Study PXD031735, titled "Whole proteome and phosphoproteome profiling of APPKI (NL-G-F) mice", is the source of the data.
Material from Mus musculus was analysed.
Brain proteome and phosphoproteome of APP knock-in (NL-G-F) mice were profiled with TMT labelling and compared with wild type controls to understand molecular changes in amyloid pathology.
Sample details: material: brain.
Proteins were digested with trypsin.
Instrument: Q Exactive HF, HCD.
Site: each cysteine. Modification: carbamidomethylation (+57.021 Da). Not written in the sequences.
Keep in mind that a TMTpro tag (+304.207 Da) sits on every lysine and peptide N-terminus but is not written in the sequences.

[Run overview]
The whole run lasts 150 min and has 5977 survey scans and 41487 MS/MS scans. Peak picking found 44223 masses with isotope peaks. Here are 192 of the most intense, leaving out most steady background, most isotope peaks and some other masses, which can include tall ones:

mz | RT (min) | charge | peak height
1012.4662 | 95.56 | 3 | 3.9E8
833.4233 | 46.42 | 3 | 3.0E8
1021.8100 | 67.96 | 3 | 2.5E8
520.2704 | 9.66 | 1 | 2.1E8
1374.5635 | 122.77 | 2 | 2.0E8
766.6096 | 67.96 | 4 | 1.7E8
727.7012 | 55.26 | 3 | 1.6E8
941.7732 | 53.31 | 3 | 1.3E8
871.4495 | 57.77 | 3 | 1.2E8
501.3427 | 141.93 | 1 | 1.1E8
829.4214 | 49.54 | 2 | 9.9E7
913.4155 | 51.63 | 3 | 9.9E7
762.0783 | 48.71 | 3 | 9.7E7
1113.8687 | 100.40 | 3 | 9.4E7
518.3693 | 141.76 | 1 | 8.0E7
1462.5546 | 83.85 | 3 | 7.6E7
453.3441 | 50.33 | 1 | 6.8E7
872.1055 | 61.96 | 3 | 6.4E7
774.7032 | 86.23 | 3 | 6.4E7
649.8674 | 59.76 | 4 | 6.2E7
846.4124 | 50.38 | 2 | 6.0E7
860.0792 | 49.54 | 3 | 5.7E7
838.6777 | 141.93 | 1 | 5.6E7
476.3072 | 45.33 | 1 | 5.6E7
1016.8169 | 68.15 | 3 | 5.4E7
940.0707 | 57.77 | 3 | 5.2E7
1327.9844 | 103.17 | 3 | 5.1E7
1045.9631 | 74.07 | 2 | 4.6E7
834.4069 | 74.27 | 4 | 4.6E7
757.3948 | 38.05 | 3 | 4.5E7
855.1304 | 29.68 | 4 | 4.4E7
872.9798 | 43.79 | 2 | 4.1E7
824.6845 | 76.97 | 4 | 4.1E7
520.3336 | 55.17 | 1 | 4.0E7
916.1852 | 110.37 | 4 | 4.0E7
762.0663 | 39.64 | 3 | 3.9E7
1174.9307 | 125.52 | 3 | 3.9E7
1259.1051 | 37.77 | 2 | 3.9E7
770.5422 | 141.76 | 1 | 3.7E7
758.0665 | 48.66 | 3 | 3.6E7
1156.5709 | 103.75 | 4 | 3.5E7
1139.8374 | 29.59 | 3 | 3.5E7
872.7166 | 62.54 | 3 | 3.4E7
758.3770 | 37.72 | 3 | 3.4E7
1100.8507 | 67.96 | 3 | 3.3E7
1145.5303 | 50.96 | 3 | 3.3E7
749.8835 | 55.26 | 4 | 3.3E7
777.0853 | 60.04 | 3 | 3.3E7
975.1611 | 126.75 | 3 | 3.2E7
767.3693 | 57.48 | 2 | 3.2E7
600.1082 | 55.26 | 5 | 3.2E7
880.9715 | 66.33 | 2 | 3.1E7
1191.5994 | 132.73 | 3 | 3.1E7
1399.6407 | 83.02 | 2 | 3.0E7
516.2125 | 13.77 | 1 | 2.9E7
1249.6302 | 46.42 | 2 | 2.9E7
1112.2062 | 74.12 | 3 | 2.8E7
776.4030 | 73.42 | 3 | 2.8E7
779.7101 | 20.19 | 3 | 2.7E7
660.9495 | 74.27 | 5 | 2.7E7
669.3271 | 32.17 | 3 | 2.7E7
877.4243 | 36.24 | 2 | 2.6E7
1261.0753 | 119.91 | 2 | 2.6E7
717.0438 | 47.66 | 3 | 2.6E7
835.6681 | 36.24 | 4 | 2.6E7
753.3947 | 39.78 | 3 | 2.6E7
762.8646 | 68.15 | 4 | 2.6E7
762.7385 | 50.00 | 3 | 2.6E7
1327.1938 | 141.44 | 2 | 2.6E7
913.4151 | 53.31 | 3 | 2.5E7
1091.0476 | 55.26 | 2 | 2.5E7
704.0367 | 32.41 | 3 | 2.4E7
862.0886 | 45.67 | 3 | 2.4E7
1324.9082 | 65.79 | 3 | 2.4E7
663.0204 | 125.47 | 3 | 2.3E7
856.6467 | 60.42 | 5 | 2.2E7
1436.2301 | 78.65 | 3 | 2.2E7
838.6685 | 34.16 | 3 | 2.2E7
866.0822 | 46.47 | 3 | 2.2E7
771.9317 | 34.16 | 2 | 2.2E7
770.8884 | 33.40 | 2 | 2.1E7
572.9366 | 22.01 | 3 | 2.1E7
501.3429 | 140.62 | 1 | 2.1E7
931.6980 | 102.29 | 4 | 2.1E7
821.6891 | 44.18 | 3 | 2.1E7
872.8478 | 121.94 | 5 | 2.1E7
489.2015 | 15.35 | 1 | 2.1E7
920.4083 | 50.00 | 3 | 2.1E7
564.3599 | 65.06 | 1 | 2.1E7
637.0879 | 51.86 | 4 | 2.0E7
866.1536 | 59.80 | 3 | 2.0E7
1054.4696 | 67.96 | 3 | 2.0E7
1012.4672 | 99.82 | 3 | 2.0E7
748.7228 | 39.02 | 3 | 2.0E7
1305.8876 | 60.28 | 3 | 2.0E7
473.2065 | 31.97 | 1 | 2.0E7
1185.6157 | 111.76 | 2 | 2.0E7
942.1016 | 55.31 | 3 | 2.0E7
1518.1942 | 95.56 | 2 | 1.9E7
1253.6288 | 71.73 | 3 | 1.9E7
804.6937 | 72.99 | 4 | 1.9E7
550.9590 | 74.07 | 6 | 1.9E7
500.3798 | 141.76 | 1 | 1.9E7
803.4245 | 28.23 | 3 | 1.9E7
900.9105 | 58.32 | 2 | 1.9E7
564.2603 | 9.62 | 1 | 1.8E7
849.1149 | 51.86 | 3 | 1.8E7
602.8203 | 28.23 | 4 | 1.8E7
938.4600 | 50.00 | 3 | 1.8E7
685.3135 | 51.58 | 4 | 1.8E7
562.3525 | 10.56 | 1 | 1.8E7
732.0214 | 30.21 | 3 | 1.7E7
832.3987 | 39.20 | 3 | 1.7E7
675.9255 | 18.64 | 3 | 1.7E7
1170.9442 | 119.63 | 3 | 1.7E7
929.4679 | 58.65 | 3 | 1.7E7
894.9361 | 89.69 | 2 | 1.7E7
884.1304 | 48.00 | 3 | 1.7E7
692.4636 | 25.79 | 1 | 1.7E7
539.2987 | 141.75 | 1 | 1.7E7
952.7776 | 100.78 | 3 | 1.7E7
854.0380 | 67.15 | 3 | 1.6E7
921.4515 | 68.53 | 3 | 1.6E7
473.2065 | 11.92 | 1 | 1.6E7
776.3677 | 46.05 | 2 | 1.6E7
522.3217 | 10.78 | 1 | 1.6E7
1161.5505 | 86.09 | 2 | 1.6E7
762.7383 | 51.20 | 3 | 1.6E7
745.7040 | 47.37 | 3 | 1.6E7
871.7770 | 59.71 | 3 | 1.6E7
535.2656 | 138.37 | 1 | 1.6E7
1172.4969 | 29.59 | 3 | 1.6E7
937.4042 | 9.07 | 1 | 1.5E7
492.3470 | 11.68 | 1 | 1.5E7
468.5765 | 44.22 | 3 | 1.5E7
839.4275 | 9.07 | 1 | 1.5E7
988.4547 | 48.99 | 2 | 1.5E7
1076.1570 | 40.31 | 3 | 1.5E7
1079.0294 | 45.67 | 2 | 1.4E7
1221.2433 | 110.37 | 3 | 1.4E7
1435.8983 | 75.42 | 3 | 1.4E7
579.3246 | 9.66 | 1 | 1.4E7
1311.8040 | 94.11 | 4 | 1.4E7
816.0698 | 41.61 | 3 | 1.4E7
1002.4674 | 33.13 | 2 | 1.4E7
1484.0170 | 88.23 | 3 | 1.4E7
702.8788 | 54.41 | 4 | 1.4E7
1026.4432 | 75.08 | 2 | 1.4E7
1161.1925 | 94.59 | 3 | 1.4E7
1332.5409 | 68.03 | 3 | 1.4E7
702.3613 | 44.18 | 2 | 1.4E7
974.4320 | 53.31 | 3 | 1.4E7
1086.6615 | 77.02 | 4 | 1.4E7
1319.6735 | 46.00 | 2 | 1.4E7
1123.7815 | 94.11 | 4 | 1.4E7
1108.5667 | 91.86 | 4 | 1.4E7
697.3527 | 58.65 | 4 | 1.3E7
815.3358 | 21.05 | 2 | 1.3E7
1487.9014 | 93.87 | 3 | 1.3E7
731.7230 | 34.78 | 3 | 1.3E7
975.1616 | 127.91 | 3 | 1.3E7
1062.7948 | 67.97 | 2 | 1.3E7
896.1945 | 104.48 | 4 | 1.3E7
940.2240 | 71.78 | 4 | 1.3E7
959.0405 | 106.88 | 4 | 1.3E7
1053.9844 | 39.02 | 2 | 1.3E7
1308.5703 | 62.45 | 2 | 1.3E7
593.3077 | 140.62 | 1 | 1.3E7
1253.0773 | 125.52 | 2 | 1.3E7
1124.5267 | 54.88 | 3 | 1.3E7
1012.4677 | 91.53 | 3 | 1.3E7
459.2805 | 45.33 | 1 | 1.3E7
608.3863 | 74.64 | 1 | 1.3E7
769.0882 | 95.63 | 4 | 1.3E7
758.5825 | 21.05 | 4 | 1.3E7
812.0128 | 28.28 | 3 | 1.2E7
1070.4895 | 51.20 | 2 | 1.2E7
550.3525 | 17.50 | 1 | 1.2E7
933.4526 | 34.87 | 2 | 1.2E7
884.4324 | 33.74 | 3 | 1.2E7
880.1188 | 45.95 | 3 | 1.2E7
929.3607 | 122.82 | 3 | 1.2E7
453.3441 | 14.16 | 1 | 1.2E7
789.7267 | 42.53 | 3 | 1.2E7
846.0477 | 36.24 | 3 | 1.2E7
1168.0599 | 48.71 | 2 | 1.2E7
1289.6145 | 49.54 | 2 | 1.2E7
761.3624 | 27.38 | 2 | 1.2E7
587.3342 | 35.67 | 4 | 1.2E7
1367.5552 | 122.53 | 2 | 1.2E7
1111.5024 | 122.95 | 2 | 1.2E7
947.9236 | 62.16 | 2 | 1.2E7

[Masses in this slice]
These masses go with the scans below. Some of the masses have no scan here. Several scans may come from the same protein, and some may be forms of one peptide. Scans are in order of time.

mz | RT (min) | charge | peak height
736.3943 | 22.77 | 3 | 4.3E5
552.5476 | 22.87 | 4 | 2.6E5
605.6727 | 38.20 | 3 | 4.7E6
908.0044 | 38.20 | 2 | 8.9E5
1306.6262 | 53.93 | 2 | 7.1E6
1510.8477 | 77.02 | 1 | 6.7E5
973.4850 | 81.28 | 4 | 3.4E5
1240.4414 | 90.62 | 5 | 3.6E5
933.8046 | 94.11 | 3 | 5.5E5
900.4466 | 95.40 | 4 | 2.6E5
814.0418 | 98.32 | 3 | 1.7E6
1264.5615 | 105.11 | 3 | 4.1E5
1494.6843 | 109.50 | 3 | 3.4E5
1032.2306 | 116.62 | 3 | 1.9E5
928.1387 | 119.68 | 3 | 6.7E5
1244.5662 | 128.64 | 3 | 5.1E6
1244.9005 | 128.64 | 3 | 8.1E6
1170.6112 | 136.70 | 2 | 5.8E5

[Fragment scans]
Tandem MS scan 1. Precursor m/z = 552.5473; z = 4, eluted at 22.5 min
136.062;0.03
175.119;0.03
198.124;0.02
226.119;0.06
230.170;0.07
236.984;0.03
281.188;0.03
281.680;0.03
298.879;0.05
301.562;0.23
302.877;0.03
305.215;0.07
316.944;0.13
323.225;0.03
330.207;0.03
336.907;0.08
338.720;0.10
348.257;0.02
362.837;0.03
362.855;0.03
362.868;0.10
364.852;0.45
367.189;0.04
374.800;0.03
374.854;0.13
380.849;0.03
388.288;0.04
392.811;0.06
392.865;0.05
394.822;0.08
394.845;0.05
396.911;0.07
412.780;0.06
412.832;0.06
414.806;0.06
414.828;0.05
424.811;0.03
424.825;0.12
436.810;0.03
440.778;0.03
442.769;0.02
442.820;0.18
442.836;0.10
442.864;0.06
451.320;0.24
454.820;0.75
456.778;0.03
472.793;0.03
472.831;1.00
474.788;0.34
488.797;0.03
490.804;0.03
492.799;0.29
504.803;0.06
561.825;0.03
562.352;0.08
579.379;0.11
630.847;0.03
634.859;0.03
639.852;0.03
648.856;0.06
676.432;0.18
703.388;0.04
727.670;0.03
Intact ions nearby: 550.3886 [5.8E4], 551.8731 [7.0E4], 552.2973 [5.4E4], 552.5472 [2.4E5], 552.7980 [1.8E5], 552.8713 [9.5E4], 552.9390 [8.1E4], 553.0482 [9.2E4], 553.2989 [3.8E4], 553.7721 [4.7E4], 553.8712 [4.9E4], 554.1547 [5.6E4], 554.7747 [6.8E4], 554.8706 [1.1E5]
Peptide: SKS[Phospho]DNSSHPQK, probability 75% / S[Phospho]KSDNSSHPQK, probability 20%
Same sequence; the site is what is uncertain.
From: Sphingosine 1-phosphate receptor 1 (S1pr1, O08530)
Peak annotations, taking the likeliest candidate:
451.32 → y1
676.43 → y3
579.38 → y2
338.72 → y3++
562.35 → y2-NH3
305.22 → intact tag
648.86 → b7-H3PO4++
504.80 → b4-H3PO4++
412.78 → b2++
330.21 → y3-NH3++
281.68 → y2-NH3++
561.83 → b5-H3PO4++

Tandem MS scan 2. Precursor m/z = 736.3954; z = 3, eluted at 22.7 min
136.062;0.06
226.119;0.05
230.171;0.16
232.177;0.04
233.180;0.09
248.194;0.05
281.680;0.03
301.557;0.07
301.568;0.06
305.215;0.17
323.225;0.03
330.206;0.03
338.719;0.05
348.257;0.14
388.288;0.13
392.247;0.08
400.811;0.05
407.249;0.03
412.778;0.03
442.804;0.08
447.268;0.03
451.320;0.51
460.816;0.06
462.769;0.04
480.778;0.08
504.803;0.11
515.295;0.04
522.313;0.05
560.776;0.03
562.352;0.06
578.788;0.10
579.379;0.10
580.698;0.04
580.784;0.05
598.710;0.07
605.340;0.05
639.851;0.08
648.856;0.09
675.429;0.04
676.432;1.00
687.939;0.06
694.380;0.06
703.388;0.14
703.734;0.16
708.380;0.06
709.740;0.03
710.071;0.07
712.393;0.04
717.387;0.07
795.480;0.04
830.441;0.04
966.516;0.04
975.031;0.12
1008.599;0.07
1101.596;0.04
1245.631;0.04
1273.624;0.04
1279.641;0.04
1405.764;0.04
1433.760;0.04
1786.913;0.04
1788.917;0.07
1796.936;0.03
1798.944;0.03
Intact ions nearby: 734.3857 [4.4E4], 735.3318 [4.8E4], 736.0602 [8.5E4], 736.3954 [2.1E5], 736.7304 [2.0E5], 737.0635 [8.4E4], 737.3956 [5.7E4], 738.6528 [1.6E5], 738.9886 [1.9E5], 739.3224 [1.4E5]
Peptide: SKS[Phospho]DNSSHPQK, probability 98%
From: Sphingosine 1-phosphate receptor 1 (S1pr1, O08530)
Peak annotations:
676.43 → y3
451.32 → y1
305.22 → intact tag
703.73 → p-H3PO4+++
504.80 → b4-H3PO4++
579.38 → y2
648.86 → b7-H3PO4++
392.25 → b1
717.39 → b8-H3PO4++
1008.60 → b4-H3PO4
562.35 → y2-NH3
605.34 → b6-H3PO4++
338.72 → y3++
226.12 → PQ internal
795.48 → y4-H2O
1433.76 → b8-H3PO4
1101.60 → y7
412.78 → b2++
281.68 → y2-NH3++
330.21 → y3-NH3++
407.25 → y4++

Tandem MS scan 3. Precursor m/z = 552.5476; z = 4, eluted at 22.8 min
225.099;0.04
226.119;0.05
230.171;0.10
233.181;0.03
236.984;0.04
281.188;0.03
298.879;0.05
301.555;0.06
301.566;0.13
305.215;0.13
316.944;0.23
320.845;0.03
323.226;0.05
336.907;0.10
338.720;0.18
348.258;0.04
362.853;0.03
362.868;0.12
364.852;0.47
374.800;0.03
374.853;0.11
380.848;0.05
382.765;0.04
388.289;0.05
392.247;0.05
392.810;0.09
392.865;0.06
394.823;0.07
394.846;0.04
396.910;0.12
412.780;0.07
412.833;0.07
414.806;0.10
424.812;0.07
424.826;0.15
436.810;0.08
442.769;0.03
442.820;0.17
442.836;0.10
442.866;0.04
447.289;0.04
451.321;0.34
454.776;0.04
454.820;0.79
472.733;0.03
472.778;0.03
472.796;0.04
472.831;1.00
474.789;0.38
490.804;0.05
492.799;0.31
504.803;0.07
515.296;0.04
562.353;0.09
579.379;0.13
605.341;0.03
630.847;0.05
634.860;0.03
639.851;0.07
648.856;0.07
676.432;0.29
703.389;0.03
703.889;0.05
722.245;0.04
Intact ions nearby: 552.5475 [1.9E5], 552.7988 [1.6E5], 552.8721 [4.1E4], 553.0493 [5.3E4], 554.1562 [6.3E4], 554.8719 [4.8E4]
The same neutral mass as scan 2, at another charge and at about the same time. The peaks in common include that scan's b1, b2++, y1, y2, y3 and y3++.
Peptide: SKS[Phospho]DNSSHPQK, probability 95%
From: Sphingosine 1-phosphate receptor 1 (S1pr1, O08530)
Peak annotations:
451.32 → y1
676.43 → y3
338.72 → y3++
305.22 → intact tag
579.38 → y2
562.35 → y2-NH3
504.80 → b4-H3PO4++
648.86 → b7-H3PO4++
412.78 → b2++
392.25 → b1
447.29 → b3-H3PO4++
605.34 → b6-H3PO4++

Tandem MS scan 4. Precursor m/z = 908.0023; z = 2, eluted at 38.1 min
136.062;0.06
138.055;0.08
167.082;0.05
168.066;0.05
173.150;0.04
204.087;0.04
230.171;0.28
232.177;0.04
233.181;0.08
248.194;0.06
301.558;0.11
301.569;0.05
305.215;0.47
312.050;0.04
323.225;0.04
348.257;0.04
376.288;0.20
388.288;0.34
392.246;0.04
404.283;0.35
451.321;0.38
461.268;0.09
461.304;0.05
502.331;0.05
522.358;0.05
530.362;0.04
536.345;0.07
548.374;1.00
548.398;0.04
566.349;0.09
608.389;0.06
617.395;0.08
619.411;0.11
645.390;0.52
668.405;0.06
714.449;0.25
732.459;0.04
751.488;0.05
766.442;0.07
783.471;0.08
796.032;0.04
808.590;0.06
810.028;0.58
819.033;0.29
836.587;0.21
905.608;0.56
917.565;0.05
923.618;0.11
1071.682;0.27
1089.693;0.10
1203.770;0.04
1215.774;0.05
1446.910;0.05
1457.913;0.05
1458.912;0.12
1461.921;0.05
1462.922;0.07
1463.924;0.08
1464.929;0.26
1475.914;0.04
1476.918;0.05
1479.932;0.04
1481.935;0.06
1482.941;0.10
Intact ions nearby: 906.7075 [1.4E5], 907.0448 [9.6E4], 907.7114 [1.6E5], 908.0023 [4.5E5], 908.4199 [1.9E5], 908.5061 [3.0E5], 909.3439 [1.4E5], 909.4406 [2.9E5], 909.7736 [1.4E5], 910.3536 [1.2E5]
Peptide: VKS[Phospho]PS[Phospho]PK, probability 99%
From: U2 snRNP-associated SURP motif-containing protein (U2surp, Q6NV83)
Peak annotations:
548.37 → y2
905.61 → b3-H3PO4
305.22 → intact tag
451.32 → y1
404.28 → b1
714.45 → y4-H3PO4
836.59 → b2
376.29 → a1
617.40 → y3-H3PO4
808.59 → a2
530.36 → y2-H2O

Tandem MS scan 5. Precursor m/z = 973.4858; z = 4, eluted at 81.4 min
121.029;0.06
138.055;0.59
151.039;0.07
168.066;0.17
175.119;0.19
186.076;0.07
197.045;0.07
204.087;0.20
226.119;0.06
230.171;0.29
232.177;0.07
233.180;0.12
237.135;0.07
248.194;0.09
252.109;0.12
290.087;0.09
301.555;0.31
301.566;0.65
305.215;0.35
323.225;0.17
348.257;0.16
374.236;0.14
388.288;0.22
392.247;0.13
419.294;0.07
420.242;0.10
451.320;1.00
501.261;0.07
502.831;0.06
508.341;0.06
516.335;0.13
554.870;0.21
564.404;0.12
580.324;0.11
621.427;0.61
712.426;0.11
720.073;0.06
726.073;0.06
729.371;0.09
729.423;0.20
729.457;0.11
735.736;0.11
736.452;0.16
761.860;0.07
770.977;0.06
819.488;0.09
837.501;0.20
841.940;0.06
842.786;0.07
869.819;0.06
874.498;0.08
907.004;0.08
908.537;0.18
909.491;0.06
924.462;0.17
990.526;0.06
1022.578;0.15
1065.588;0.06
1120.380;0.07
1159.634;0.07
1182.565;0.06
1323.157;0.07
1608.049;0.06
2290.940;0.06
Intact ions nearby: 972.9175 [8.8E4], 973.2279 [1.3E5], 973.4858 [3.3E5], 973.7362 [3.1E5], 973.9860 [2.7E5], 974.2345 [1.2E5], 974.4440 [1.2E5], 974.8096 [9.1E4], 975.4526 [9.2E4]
Peptide: RKSS[Phospho]S[Phospho]S[Phospho]VHLM[Oxidation]EPQTTVVHNATDGIK, probability 10% / RKS[Phospho]SS[Phospho]S[Phospho]VHLM[Oxidation]EPQTTVVHNATDGIK, probability 10% / RKS[Phospho]S[Phospho]SS[Phospho]VHLM[Oxidation]EPQTTVVHNATDGIK, probability 10% / RKS[Phospho]S[Phospho]S[Phospho]SVHLM[Oxidation]EPQTTVVHNATDGIK, probability 5% / something unlisted, probability 65%
Same sequence; the site is what is uncertain.
From: Calcium/calmodulin-dependent protein kinase II gamma (Camk2g, A0A286YCB8), if the peptide is right
Peak annotations, taking the likeliest candidate:
451.32 → y1
621.43 → y3
305.22 → intact tag
837.50 → y5
908.54 → y6
736.45 → y4
1022.58 → y7
564.40 → y2
580.32 → y8++
420.24 → y9+++
819.49 → y5-H2O
1159.63 → y8

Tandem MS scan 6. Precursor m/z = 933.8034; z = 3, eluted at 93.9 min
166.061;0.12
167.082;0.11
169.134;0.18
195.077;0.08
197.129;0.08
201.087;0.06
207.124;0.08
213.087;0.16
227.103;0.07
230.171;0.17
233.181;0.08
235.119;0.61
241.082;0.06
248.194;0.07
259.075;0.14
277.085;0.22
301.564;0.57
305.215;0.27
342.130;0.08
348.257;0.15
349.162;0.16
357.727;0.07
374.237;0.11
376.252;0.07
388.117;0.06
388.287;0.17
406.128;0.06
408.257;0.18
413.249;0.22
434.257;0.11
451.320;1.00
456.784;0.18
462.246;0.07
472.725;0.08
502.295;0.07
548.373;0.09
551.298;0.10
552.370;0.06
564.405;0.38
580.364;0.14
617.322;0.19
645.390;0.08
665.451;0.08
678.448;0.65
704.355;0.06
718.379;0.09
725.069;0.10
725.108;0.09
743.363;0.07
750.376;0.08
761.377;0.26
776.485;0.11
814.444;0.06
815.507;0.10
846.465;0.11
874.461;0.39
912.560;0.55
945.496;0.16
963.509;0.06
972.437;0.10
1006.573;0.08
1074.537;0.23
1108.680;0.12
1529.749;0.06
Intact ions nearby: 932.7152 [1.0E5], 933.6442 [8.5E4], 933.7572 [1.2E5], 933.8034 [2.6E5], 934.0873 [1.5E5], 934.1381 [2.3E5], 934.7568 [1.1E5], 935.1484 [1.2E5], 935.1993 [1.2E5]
Peptide: S[Phospho]QDSGIAEM[Oxidation]EELPVPHNIK with an M+1 precursor, probability 95%
From: Phytanoyl-CoA hydroxylase-interacting protein-like (Phyhipl, Q8BGT8)
Peak annotations:
451.32 → y1
678.45 → y3
235.12 → PH internal
912.56 → y5
874.46 → b6-H3PO4
564.41 → y2
305.22 → intact tag
761.38 → b5-H3PO4
1074.54 → b8-H3PO4
277.09 → EM[Oxidation] internal
617.32 → b3-H3PO4
408.26 → y4++
169.13 → PV-CO internal
456.78 → y5++
945.50 → b7-H3PO4
349.16 → PHN internal
259.08 → EM[Oxidation]-H2O internal
1108.68 → y7
972.44 → b6
815.51 → y4
197.13 → PV internal
207.12 → PH-CO internal
502.30 → b2-H3PO4
462.25 → PHNI internal
704.36 → b4-H3PO4
388.12 → EM[Oxidation]E-H2O internal
406.13 → EM[Oxidation]E internal
201.09 → AE internal

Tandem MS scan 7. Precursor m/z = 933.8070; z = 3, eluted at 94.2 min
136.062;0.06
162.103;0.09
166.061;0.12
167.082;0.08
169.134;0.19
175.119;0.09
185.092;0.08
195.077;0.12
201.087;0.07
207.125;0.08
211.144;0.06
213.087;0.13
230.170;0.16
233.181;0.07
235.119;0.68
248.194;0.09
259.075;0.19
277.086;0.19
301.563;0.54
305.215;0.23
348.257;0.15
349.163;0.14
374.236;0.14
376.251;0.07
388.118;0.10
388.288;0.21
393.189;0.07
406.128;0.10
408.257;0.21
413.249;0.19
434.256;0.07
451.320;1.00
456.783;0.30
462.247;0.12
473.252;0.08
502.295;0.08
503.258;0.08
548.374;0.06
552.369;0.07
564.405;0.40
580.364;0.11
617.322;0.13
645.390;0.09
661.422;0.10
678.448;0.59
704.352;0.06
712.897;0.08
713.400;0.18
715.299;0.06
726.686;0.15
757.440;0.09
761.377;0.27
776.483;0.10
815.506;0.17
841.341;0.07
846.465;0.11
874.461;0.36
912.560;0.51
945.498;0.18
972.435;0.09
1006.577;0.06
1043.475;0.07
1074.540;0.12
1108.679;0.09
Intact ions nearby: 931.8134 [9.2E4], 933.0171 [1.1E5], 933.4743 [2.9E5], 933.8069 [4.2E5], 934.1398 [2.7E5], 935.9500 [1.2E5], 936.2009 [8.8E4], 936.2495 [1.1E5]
Peptide: S[Phospho]QDSGIAEM[Oxidation]EELPVPHNIK with an M+1 precursor, probability 99%
From: Phytanoyl-CoA hydroxylase-interacting protein-like (Phyhipl, Q8BGT8)
Peak annotations:
451.32 → y1
235.12 → PH internal
678.45 → y3
912.56 → y5
564.41 → y2
874.46 → b6-H3PO4
456.78 → y5++
761.38 → b5-H3PO4
305.22 → intact tag
408.26 → y4++
259.08 → EM[Oxidation]-H2O internal
277.09 → EM[Oxidation] internal
945.50 → b7-H3PO4
815.51 → y4
349.16 → PHN internal
617.32 → b3-H3PO4
462.25 → PHNI internal
1074.54 → b8-H3PO4
661.42 → y3-NH3
406.13 → EM[Oxidation]E internal
388.12 → EM[Oxidation]E-H2O internal
972.44 → b6
1108.68 → y7
207.13 → PH-CO internal
502.30 → b2-H3PO4
1043.48 → b7
841.34 → b5-H2O
201.09 → AE internal
715.30 → b3
704.35 → b4-H3PO4
211.14 → LP internal

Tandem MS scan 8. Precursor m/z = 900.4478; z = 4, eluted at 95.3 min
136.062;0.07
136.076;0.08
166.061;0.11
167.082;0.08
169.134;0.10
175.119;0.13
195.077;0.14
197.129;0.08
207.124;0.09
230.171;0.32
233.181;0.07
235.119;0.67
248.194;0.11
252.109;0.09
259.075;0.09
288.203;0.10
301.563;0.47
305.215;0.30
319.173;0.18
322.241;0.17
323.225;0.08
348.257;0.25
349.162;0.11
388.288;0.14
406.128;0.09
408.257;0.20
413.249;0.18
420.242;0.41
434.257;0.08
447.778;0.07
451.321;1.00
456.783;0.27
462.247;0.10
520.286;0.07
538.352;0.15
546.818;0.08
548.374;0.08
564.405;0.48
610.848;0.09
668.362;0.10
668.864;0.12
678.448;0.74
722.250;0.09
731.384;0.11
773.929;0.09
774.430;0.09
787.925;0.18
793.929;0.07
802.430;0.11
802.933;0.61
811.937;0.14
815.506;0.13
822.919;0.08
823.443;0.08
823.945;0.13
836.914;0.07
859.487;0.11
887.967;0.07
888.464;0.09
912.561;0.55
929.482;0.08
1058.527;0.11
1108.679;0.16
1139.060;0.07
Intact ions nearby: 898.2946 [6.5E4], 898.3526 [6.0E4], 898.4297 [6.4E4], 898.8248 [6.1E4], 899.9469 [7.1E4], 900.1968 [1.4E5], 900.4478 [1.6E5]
Peptide: DGNKS[Phospho]QDS[Phospho]GIAEM[Oxidation]EELPVPHNIK with an M+2 precursor, probability 99%
From: Phytanoyl-CoA hydroxylase-interacting protein-like (Phyhipl, Q8BGT8)
Peak annotations:
451.32 → y1
678.45 → y3
912.56 → y5
564.41 → y2
420.24 → b1
305.22 → intact tag
456.78 → y5++
408.26 → y4++
1108.68 → y7
815.51 → y4
668.86 → b7-H3PO4++ iso1
349.16 → PHN internal
462.25 → PHNI internal
668.36 → b7-H3PO4++
406.13 → EM[Oxidation]E internal
610.85 → b6-H3PO4++
546.82 → b5-H3PO4++
836.91 → b10-H3PO4++

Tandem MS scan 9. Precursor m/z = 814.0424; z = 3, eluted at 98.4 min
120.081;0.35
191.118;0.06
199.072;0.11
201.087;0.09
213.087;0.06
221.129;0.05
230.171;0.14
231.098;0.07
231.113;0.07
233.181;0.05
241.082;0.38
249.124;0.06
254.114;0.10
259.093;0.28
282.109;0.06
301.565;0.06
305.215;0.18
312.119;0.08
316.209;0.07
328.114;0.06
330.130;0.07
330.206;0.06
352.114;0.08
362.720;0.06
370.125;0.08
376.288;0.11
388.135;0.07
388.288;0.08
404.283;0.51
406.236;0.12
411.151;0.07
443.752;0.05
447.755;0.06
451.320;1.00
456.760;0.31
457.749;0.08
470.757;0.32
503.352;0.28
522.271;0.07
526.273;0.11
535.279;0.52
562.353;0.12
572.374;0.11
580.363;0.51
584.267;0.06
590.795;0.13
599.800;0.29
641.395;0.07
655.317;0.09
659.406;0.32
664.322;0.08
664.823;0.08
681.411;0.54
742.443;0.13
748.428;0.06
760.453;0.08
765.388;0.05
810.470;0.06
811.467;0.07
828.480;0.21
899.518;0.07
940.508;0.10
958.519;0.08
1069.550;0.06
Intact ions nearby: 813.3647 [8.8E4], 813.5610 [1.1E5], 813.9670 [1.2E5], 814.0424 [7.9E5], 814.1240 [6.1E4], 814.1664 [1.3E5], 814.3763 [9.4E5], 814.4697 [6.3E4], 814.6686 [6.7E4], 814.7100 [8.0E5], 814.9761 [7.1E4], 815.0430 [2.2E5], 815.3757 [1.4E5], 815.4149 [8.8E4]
Peptide: VVS[Phospho]STS[Phospho]EEEEAFTEK, probability 65% / VVSS[Phospho]TS[Phospho]EEEEAFTEK, probability 25%
Same sequence; the site is what is uncertain.
From: Oxidation resistance protein 1 (Oxr1, Q4KMM3)
Peak annotations, taking the likeliest candidate:
451.32 → y1
681.41 → y3
580.36 → y2
404.28 → b1
241.08 → EE-H2O internal
120.08 → imm(F)
659.41 → b4-H3PO4
259.09 → EE internal
503.35 → b2
828.48 → y4
305.22 → intact tag
562.35 → y2-H2O
572.37 → b3-H3PO4
376.29 → a1
201.09 → EA internal
312.12 → EEA-H2O internal
370.13 → EEE-H2O internal
760.45 → b5-H3PO4
231.11 → FT-H2O internal
330.13 → EEA internal
231.10 → TE internal
899.52 → y5
388.14 → EEE internal
213.09 → TE-H2O internal
810.47 → y4-H2O
249.12 → FT internal
221.13 → FT-CO internal

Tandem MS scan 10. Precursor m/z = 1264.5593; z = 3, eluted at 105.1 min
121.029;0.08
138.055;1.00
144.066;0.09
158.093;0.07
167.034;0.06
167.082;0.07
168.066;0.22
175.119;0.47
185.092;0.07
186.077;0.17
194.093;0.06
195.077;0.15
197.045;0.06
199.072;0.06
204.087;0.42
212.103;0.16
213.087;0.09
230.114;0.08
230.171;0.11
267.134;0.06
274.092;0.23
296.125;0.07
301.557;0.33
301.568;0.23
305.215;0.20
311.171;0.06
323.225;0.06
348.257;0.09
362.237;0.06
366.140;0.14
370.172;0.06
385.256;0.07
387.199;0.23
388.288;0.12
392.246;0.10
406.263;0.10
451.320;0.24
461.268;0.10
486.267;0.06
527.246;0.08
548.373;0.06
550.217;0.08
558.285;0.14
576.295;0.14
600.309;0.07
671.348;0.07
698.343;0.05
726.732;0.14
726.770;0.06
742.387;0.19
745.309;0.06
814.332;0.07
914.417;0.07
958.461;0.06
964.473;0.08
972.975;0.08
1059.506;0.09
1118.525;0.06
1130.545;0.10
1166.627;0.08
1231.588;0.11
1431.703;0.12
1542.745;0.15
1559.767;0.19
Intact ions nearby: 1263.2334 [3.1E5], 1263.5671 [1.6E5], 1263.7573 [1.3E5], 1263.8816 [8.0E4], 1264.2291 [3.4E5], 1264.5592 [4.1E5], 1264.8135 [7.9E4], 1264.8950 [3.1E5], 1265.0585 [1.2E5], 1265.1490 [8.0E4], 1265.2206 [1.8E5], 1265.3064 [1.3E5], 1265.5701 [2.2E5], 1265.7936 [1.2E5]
Peptide: SS[Phospho]DAS[Phospho]SESVQTVSQM[Oxidation]EVQSLTATSEAANVPDR, probability 45% / SS[Phospho]DASS[Phospho]ESVQTVSQM[Oxidation]EVQSLTATSEAANVPDR, probability 15% / SS[Phospho]DASSES[Phospho]VQTVSQM[Oxidation]EVQSLTATSEAANVPDR, probability 15% / SS[Phospho]DASSESVQTVS[Phospho]QM[Oxidation]EVQSLTATSEAANVPDR, probability 10%
Same sequence; the site is what is uncertain.
From: Oxidation resistance protein 1 (Oxr1, Q4KMM3)
Peak annotations, taking the likeliest candidate:
175.12 → y1
387.20 → y3
305.22 → intact tag
742.39 → y7
1559.77 → y15
1542.75 → y15-NH3
576.30 → b3-H3PO4
1431.70 → y14
1231.59 → y12
461.27 → b2-H3PO4
392.25 → b1
1130.55 → y11
1059.51 → y10
600.31 → y5
814.33 → b5-H3PO4
671.35 → y6
158.09 → y1-NH3
486.27 → y4
745.31 → b4
311.17 → NVP internal
958.46 → y9
370.17 → y3-NH3

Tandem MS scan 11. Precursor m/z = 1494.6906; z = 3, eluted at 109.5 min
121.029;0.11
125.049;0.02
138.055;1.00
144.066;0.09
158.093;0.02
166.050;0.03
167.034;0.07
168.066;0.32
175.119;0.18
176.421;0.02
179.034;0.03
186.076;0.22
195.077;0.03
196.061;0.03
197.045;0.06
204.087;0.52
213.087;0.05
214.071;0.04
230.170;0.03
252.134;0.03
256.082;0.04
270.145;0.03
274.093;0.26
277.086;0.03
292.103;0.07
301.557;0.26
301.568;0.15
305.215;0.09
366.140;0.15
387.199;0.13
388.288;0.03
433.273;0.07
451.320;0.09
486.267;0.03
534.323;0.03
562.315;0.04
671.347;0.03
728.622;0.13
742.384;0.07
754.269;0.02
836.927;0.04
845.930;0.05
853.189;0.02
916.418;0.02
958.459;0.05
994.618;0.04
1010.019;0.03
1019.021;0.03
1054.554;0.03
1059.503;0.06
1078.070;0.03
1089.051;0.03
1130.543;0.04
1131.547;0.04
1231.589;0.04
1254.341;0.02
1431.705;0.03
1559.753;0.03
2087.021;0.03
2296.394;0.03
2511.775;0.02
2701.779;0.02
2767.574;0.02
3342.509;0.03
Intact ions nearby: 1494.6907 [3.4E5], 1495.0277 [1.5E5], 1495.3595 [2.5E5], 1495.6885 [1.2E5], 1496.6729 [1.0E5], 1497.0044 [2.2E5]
Peptide: QEKS[Phospho]SDASSESVQTVS[Phospho]QM[Oxidation]EVQSLTATSEAANVPDR with an M+1 precursor, probability 5% / QEKSS[Phospho]DASSESVQTVS[Phospho]QM[Oxidation]EVQSLTATSEAANVPDR with an M+1 precursor, probability 5% / QEKS[Phospho]SDASSES[Phospho]VQTVSQM[Oxidation]EVQSLTATSEAANVPDR with an M+1 precursor, probability 5% / QEKSS[Phospho]DASSES[Phospho]VQTVSQM[Oxidation]EVQSLTATSEAANVPDR with an M+1 precursor, probability 5% / something unlisted, probability 80%
Same sequence; the site is what is uncertain.
From: Oxidation resistance protein 1 (Oxr1, Q4KMM3), if the peptide is right
Peak annotations, taking the likeliest candidate:
175.12 → y1
387.20 → y3
305.22 → intact tag
433.27 → b1
742.38 → y7
1059.50 → y10
958.46 → y9
1231.59 → y12
562.32 → b2
1131.55 → y11 iso1
1130.54 → y11
994.62 → b3
1431.71 → y14
671.35 → y6
486.27 → y4
534.32 → a2
1559.75 → y15
158.09 → y1-NH3

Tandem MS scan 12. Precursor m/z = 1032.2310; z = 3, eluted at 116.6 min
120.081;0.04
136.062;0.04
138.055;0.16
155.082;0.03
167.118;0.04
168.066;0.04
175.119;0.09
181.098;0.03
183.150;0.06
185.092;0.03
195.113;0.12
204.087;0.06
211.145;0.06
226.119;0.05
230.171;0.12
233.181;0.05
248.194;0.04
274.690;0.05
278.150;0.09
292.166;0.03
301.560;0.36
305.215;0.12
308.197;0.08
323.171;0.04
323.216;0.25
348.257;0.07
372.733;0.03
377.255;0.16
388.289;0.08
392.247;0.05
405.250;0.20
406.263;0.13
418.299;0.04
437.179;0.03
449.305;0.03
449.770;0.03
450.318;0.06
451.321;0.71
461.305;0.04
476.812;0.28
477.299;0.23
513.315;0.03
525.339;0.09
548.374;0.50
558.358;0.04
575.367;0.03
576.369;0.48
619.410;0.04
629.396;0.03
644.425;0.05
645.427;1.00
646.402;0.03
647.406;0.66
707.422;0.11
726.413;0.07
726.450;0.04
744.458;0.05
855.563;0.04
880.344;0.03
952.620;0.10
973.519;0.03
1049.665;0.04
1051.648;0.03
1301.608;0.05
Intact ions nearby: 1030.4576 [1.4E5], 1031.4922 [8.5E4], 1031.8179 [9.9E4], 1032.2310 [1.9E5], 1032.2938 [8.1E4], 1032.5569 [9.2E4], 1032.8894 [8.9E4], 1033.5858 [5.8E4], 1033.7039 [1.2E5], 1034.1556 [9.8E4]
Peptide: TAVAPPPLPGANNSGSET[Phospho]PPPLPPK, probability 55% / TAVAPPPLPGANNSGS[Phospho]ETPPPLPPK, probability 20% / TAVAPPPLPGANNS[Phospho]GSETPPPLPPK, probability 15%
Same sequence; the site is what is uncertain.
From: WAS/WASL-interacting protein family member 3 (Wipf3, P0C7L0)
Peak annotations, taking the likeliest candidate:
645.43 → y3
451.32 → y1
647.41 → b4
548.37 → y2
576.37 → b3
476.81 → y6++
323.22 → y3++
477.30 → b2
405.25 → PPPL internal
406.26 → b1
195.11 → PP internal
305.22 → intact tag
952.62 → y6
525.34 → y7++
308.20 → PPL internal
183.15 → PL-CO internal
211.15 → PL internal
226.12 → PGA internal
274.69 → y2++
744.46 → b5
619.41 → a4
855.56 → y5
726.45 → b5-H2O
167.12 → PP-CO internal
558.36 → b3-H2O
1049.67 → y7
449.31 → a2
1051.65 → b8
155.08 → PG internal
292.17 → PPP internal
629.40 → b4-H2O
973.52 → y17-H3PO4++

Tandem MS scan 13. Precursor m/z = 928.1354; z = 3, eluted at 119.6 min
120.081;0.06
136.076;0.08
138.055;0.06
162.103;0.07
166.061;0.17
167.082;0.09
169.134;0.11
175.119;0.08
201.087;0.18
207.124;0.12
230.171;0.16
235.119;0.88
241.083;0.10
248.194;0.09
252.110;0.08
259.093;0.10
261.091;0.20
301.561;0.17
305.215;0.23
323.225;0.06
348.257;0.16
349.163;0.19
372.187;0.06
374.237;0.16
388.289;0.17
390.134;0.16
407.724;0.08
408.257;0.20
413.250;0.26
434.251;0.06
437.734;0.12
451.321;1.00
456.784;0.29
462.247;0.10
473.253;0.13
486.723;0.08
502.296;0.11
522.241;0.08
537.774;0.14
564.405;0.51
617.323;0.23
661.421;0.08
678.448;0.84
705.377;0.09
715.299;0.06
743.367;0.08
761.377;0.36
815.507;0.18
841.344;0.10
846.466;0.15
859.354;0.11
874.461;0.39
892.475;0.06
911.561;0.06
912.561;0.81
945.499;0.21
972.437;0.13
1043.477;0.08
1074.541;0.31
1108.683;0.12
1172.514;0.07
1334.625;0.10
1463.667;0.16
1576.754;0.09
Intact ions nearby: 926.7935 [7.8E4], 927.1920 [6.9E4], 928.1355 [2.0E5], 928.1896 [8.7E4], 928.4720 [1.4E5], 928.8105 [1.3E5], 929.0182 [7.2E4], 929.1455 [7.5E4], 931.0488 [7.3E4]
Peptide: S[Phospho]QDSGIAEMEELPVPHNIK, probability 99%
From: Phytanoyl-CoA hydroxylase-interacting protein-like (Phyhipl, Q8BGT8)
Peak annotations:
451.32 → y1
235.12 → PH internal
678.45 → y3
912.56 → y5
564.41 → y2
874.46 → b6-H3PO4
761.38 → b5-H3PO4
1074.54 → b8-H3PO4
456.78 → y5++
617.32 → b3-H3PO4
305.22 → intact tag
945.50 → b7-H3PO4
261.09 → EM internal
408.26 → y4++
349.16 → PHN internal
201.09 → AE internal
815.51 → y4
390.13 → EME internal
1463.67 → b11-H3PO4
972.44 → b6
207.12 → PH-CO internal
1108.68 → y7
502.30 → b2-H3PO4
859.35 → b5
259.09 → EE internal
841.34 → b5-H2O
462.25 → PHNI internal
1334.63 → b10-H3PO4
241.08 → EE-H2O internal
1576.75 → b12-H3PO4
252.11 → HN internal
1043.48 → b7
661.42 → y3-NH3
1172.51 → b8
715.30 → b3

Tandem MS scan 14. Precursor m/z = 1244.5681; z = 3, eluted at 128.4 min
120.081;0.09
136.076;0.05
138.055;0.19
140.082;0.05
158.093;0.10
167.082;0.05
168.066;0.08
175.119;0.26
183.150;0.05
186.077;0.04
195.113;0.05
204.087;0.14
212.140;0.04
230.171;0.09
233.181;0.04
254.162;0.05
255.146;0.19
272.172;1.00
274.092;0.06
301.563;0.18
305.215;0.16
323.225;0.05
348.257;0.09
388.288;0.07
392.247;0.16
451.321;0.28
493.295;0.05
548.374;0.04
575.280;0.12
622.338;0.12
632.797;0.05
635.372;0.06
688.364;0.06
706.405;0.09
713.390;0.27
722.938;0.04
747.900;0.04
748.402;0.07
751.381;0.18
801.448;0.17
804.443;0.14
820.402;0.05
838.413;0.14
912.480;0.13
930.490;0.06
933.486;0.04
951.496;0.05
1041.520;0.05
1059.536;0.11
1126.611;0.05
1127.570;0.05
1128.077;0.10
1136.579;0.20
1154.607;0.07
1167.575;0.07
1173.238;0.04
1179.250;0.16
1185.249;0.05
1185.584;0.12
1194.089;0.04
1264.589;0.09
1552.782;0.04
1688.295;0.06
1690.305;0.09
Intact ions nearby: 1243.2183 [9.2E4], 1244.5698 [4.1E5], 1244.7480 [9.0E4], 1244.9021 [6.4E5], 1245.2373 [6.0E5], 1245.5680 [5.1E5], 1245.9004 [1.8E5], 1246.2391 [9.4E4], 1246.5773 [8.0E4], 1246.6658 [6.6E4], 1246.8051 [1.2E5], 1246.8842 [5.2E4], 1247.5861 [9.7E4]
Peptide: STEESLS[Phospho]EDAFTESELS[Phospho]PIREELLSSEPR, probability 98%
From: Oxidation resistance protein 1 (Oxr1, Q4KMM3)
Peak annotations:
272.17 → y2
713.39 → y12++
175.12 → y1
1136.58 → y20-H3PO4++
255.15 → y2-NH3
751.38 → b4
801.45 → y7
392.25 → b1
305.22 → intact tag
804.44 → y14-H3PO4++
838.41 → b5
912.48 → y8-H2O
575.28 → y5
622.34 → b3
1059.54 → y9
158.09 → y1-NH3
120.08 → imm(F)
1264.59 → b9-H3PO4
748.40 → y13-H3PO4++ iso1
930.49 → y8
688.36 → y6
820.40 → b5-H2O
254.16 → y2-H2O
1041.52 → y9-H2O
493.30 → b2
951.50 → b6
933.49 → b6-H2O
1194.09 → y21-H3PO4++
747.90 → y13-H3PO4++

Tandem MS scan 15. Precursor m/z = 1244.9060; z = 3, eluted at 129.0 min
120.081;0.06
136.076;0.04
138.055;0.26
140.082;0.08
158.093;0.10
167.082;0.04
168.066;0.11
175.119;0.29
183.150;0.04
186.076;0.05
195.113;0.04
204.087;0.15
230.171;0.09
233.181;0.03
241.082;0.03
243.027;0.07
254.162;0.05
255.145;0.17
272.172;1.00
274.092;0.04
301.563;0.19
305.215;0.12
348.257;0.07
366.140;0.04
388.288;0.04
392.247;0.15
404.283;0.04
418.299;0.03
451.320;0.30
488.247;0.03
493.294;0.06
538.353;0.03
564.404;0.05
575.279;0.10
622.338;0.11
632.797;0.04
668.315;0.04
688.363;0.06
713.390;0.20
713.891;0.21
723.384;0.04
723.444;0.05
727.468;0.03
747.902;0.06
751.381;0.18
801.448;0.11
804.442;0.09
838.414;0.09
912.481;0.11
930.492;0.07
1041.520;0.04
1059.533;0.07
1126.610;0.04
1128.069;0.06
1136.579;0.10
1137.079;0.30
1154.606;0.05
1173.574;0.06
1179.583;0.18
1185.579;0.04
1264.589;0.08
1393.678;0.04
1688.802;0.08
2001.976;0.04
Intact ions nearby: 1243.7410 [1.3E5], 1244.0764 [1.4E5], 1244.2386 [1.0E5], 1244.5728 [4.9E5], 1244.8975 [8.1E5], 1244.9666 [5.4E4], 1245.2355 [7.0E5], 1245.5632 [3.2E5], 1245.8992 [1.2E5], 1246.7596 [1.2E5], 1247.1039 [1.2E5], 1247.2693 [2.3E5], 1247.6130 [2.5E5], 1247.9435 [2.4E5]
Peptide: STEESLS[Phospho]EDAFTESELS[Phospho]PIREELLSSEPR with an M+1 precursor, probability 95%
From: Oxidation resistance protein 1 (Oxr1, Q4KMM3)
Peak annotations:
272.17 → y2
1137.08 → y20-H3PO4++ iso1
175.12 → y1
713.89 → y12++ iso1
713.39 → y12++
751.38 → b4
255.15 → y2-NH3
392.25 → b1
305.22 → intact tag
622.34 → b3
912.48 → y8-H2O
801.45 → y7
1136.58 → y20-H3PO4++
158.09 → y1-NH3
575.28 → y5
804.44 → y14-H3PO4++
838.41 → b5
1264.59 → b9-H3PO4
930.49 → y8
1059.53 → y9
120.08 → imm(F)
688.36 → y6
493.29 → b2
747.90 → y13-H3PO4++
254.16 → y2-H2O
1041.52 → y9-H2O
723.38 → a4
488.25 → y4

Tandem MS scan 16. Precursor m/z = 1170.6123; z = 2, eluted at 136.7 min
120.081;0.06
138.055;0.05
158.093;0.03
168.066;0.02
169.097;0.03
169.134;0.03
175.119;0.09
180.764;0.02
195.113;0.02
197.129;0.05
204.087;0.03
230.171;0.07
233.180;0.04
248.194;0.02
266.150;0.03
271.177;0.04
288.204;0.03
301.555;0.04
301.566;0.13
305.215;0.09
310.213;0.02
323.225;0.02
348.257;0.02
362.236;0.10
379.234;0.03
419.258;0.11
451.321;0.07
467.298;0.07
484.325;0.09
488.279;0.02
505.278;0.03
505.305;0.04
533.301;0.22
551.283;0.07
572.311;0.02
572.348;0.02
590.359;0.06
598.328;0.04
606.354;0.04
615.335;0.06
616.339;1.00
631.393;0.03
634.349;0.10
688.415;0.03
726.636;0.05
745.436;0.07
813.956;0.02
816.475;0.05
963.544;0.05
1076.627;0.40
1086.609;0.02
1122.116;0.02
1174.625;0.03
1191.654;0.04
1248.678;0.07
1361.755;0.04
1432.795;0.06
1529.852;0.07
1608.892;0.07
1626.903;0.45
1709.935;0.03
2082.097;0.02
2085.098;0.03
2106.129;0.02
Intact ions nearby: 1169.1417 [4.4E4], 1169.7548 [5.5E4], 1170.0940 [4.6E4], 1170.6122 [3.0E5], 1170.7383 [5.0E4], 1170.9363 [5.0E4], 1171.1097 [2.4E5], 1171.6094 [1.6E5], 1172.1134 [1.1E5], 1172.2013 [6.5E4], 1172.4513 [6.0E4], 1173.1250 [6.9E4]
Peptide: GGNT[Phospho]PPALGDLFAGGFPVLR, probability 99%
From: WAS/WASL-interacting protein family member 3 (Wipf3, P0C7L0)
Peak annotations:
616.34 → b4-H3PO4
1626.90 → y16
1076.63 → y10
533.30 → b3
419.26 → b2
362.24 → b1
484.33 → y4
175.12 → y1
305.22 → intact tag
1248.68 → y12
1529.85 → y15
467.30 → y4-NH3
1608.89 → y16-H2O
551.28 → PPALGD internal
745.44 → y7
1432.80 → y14
120.08 → imm(F)
816.48 → y8
197.13 → PV internal
963.54 → y9
505.31 → a3
271.18 → y2-NH3
1361.76 → y13
1191.65 → y11
1709.94 → y17-H3PO4
266.15 → PPA internal
158.09 → y1-NH3
688.42 → y6
379.23 → PPAL internal
169.13 → PV-CO internal
631.39 → y5
169.10 → PA internal
1174.63 → y11-NH3
288.20 → y2
310.21 → PVL internal
195.11 → PP internal
813.96 → y16++

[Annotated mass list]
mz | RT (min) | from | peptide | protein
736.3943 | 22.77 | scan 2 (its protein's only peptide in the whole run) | SKS[Phospho]DNSSHPQK | S1pr1 (rests on one peptide)
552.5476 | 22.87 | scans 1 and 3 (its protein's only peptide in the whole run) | SKS[Phospho]DNSSHPQK | S1pr1 (rests on one peptide)
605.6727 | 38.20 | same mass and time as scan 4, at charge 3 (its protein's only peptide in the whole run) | VKS[Phospho]PS[Phospho]PK | U2surp (rests on one peptide)
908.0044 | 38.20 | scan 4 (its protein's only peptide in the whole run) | VKS[Phospho]PS[Phospho]PK | U2surp (rests on one peptide)
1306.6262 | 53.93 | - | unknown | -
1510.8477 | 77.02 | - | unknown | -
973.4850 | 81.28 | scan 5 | RKSS[Phospho]S[Phospho]S[Phospho]VHLM[Oxidation]EPQTTVVHNATDGIK (only a guess) | Camk2g, if the peptide is right
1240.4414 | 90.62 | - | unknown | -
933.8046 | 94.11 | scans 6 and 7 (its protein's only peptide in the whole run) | S[Phospho]QDSGIAEM[Oxidation]EELPVPHNIK with an M+1 precursor | Phyhipl (rests on one peptide)
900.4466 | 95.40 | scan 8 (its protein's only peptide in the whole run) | DGNKS[Phospho]QDS[Phospho]GIAEM[Oxidation]EELPVPHNIK with an M+2 precursor | Phyhipl (rests on one peptide)
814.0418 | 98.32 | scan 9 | VVS[Phospho]STS[Phospho]EEEEAFTEK (site uncertain) | Oxr1
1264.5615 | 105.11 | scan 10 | SS[Phospho]DAS[Phospho]SESVQTVSQM[Oxidation]EVQSLTATSEAANVPDR (site uncertain) | Oxr1
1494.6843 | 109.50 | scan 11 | QEKS[Phospho]SDASSESVQTVS[Phospho]QM[Oxidation]EVQSLTATSEAANVPDR with an M+1 precursor (only a guess) | Oxr1, if the peptide is right
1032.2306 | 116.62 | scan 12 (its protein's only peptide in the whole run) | TAVAPPPLPGANNSGSET[Phospho]PPPLPPK (site uncertain) | Wipf3 (rests on one peptide)
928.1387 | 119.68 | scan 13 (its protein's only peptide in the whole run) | S[Phospho]QDSGIAEMEELPVPHNIK | Phyhipl (rests on one peptide)
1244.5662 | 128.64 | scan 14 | STEESLS[Phospho]EDAFTESELS[Phospho]PIREELLSSEPR | Oxr1
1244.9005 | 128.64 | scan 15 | STEESLS[Phospho]EDAFTESELS[Phospho]PIREELLSSEPR with an M+1 precursor | Oxr1
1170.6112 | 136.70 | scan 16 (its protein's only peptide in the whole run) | GGNT[Phospho]PPALGDLFAGGFPVLR | Wipf3 (rests on one peptide)

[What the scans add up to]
- Scans 6, 7, 8 and 13: 2 peptides of Phytanoyl-CoA hydroxylase-interacting protein-like (Phyhipl, Q8BGT8). These scans cover residues 34-56 of its 375 residues.
- Scans 9, 10, 14 and 15: 3 peptides of Oxidation resistance protein 1 (Oxr1, Q4KMM3). These scans cover residues 199-213, 330-358 and 362-393 of its 866 residues. Scan 11 may belong here too.
- Scans 12 and 16: 2 peptides of WAS/WASL-interacting protein family member 3 (Wipf3, P0C7L0). These scans cover residues 103-122 and 321-345 of its 485 residues.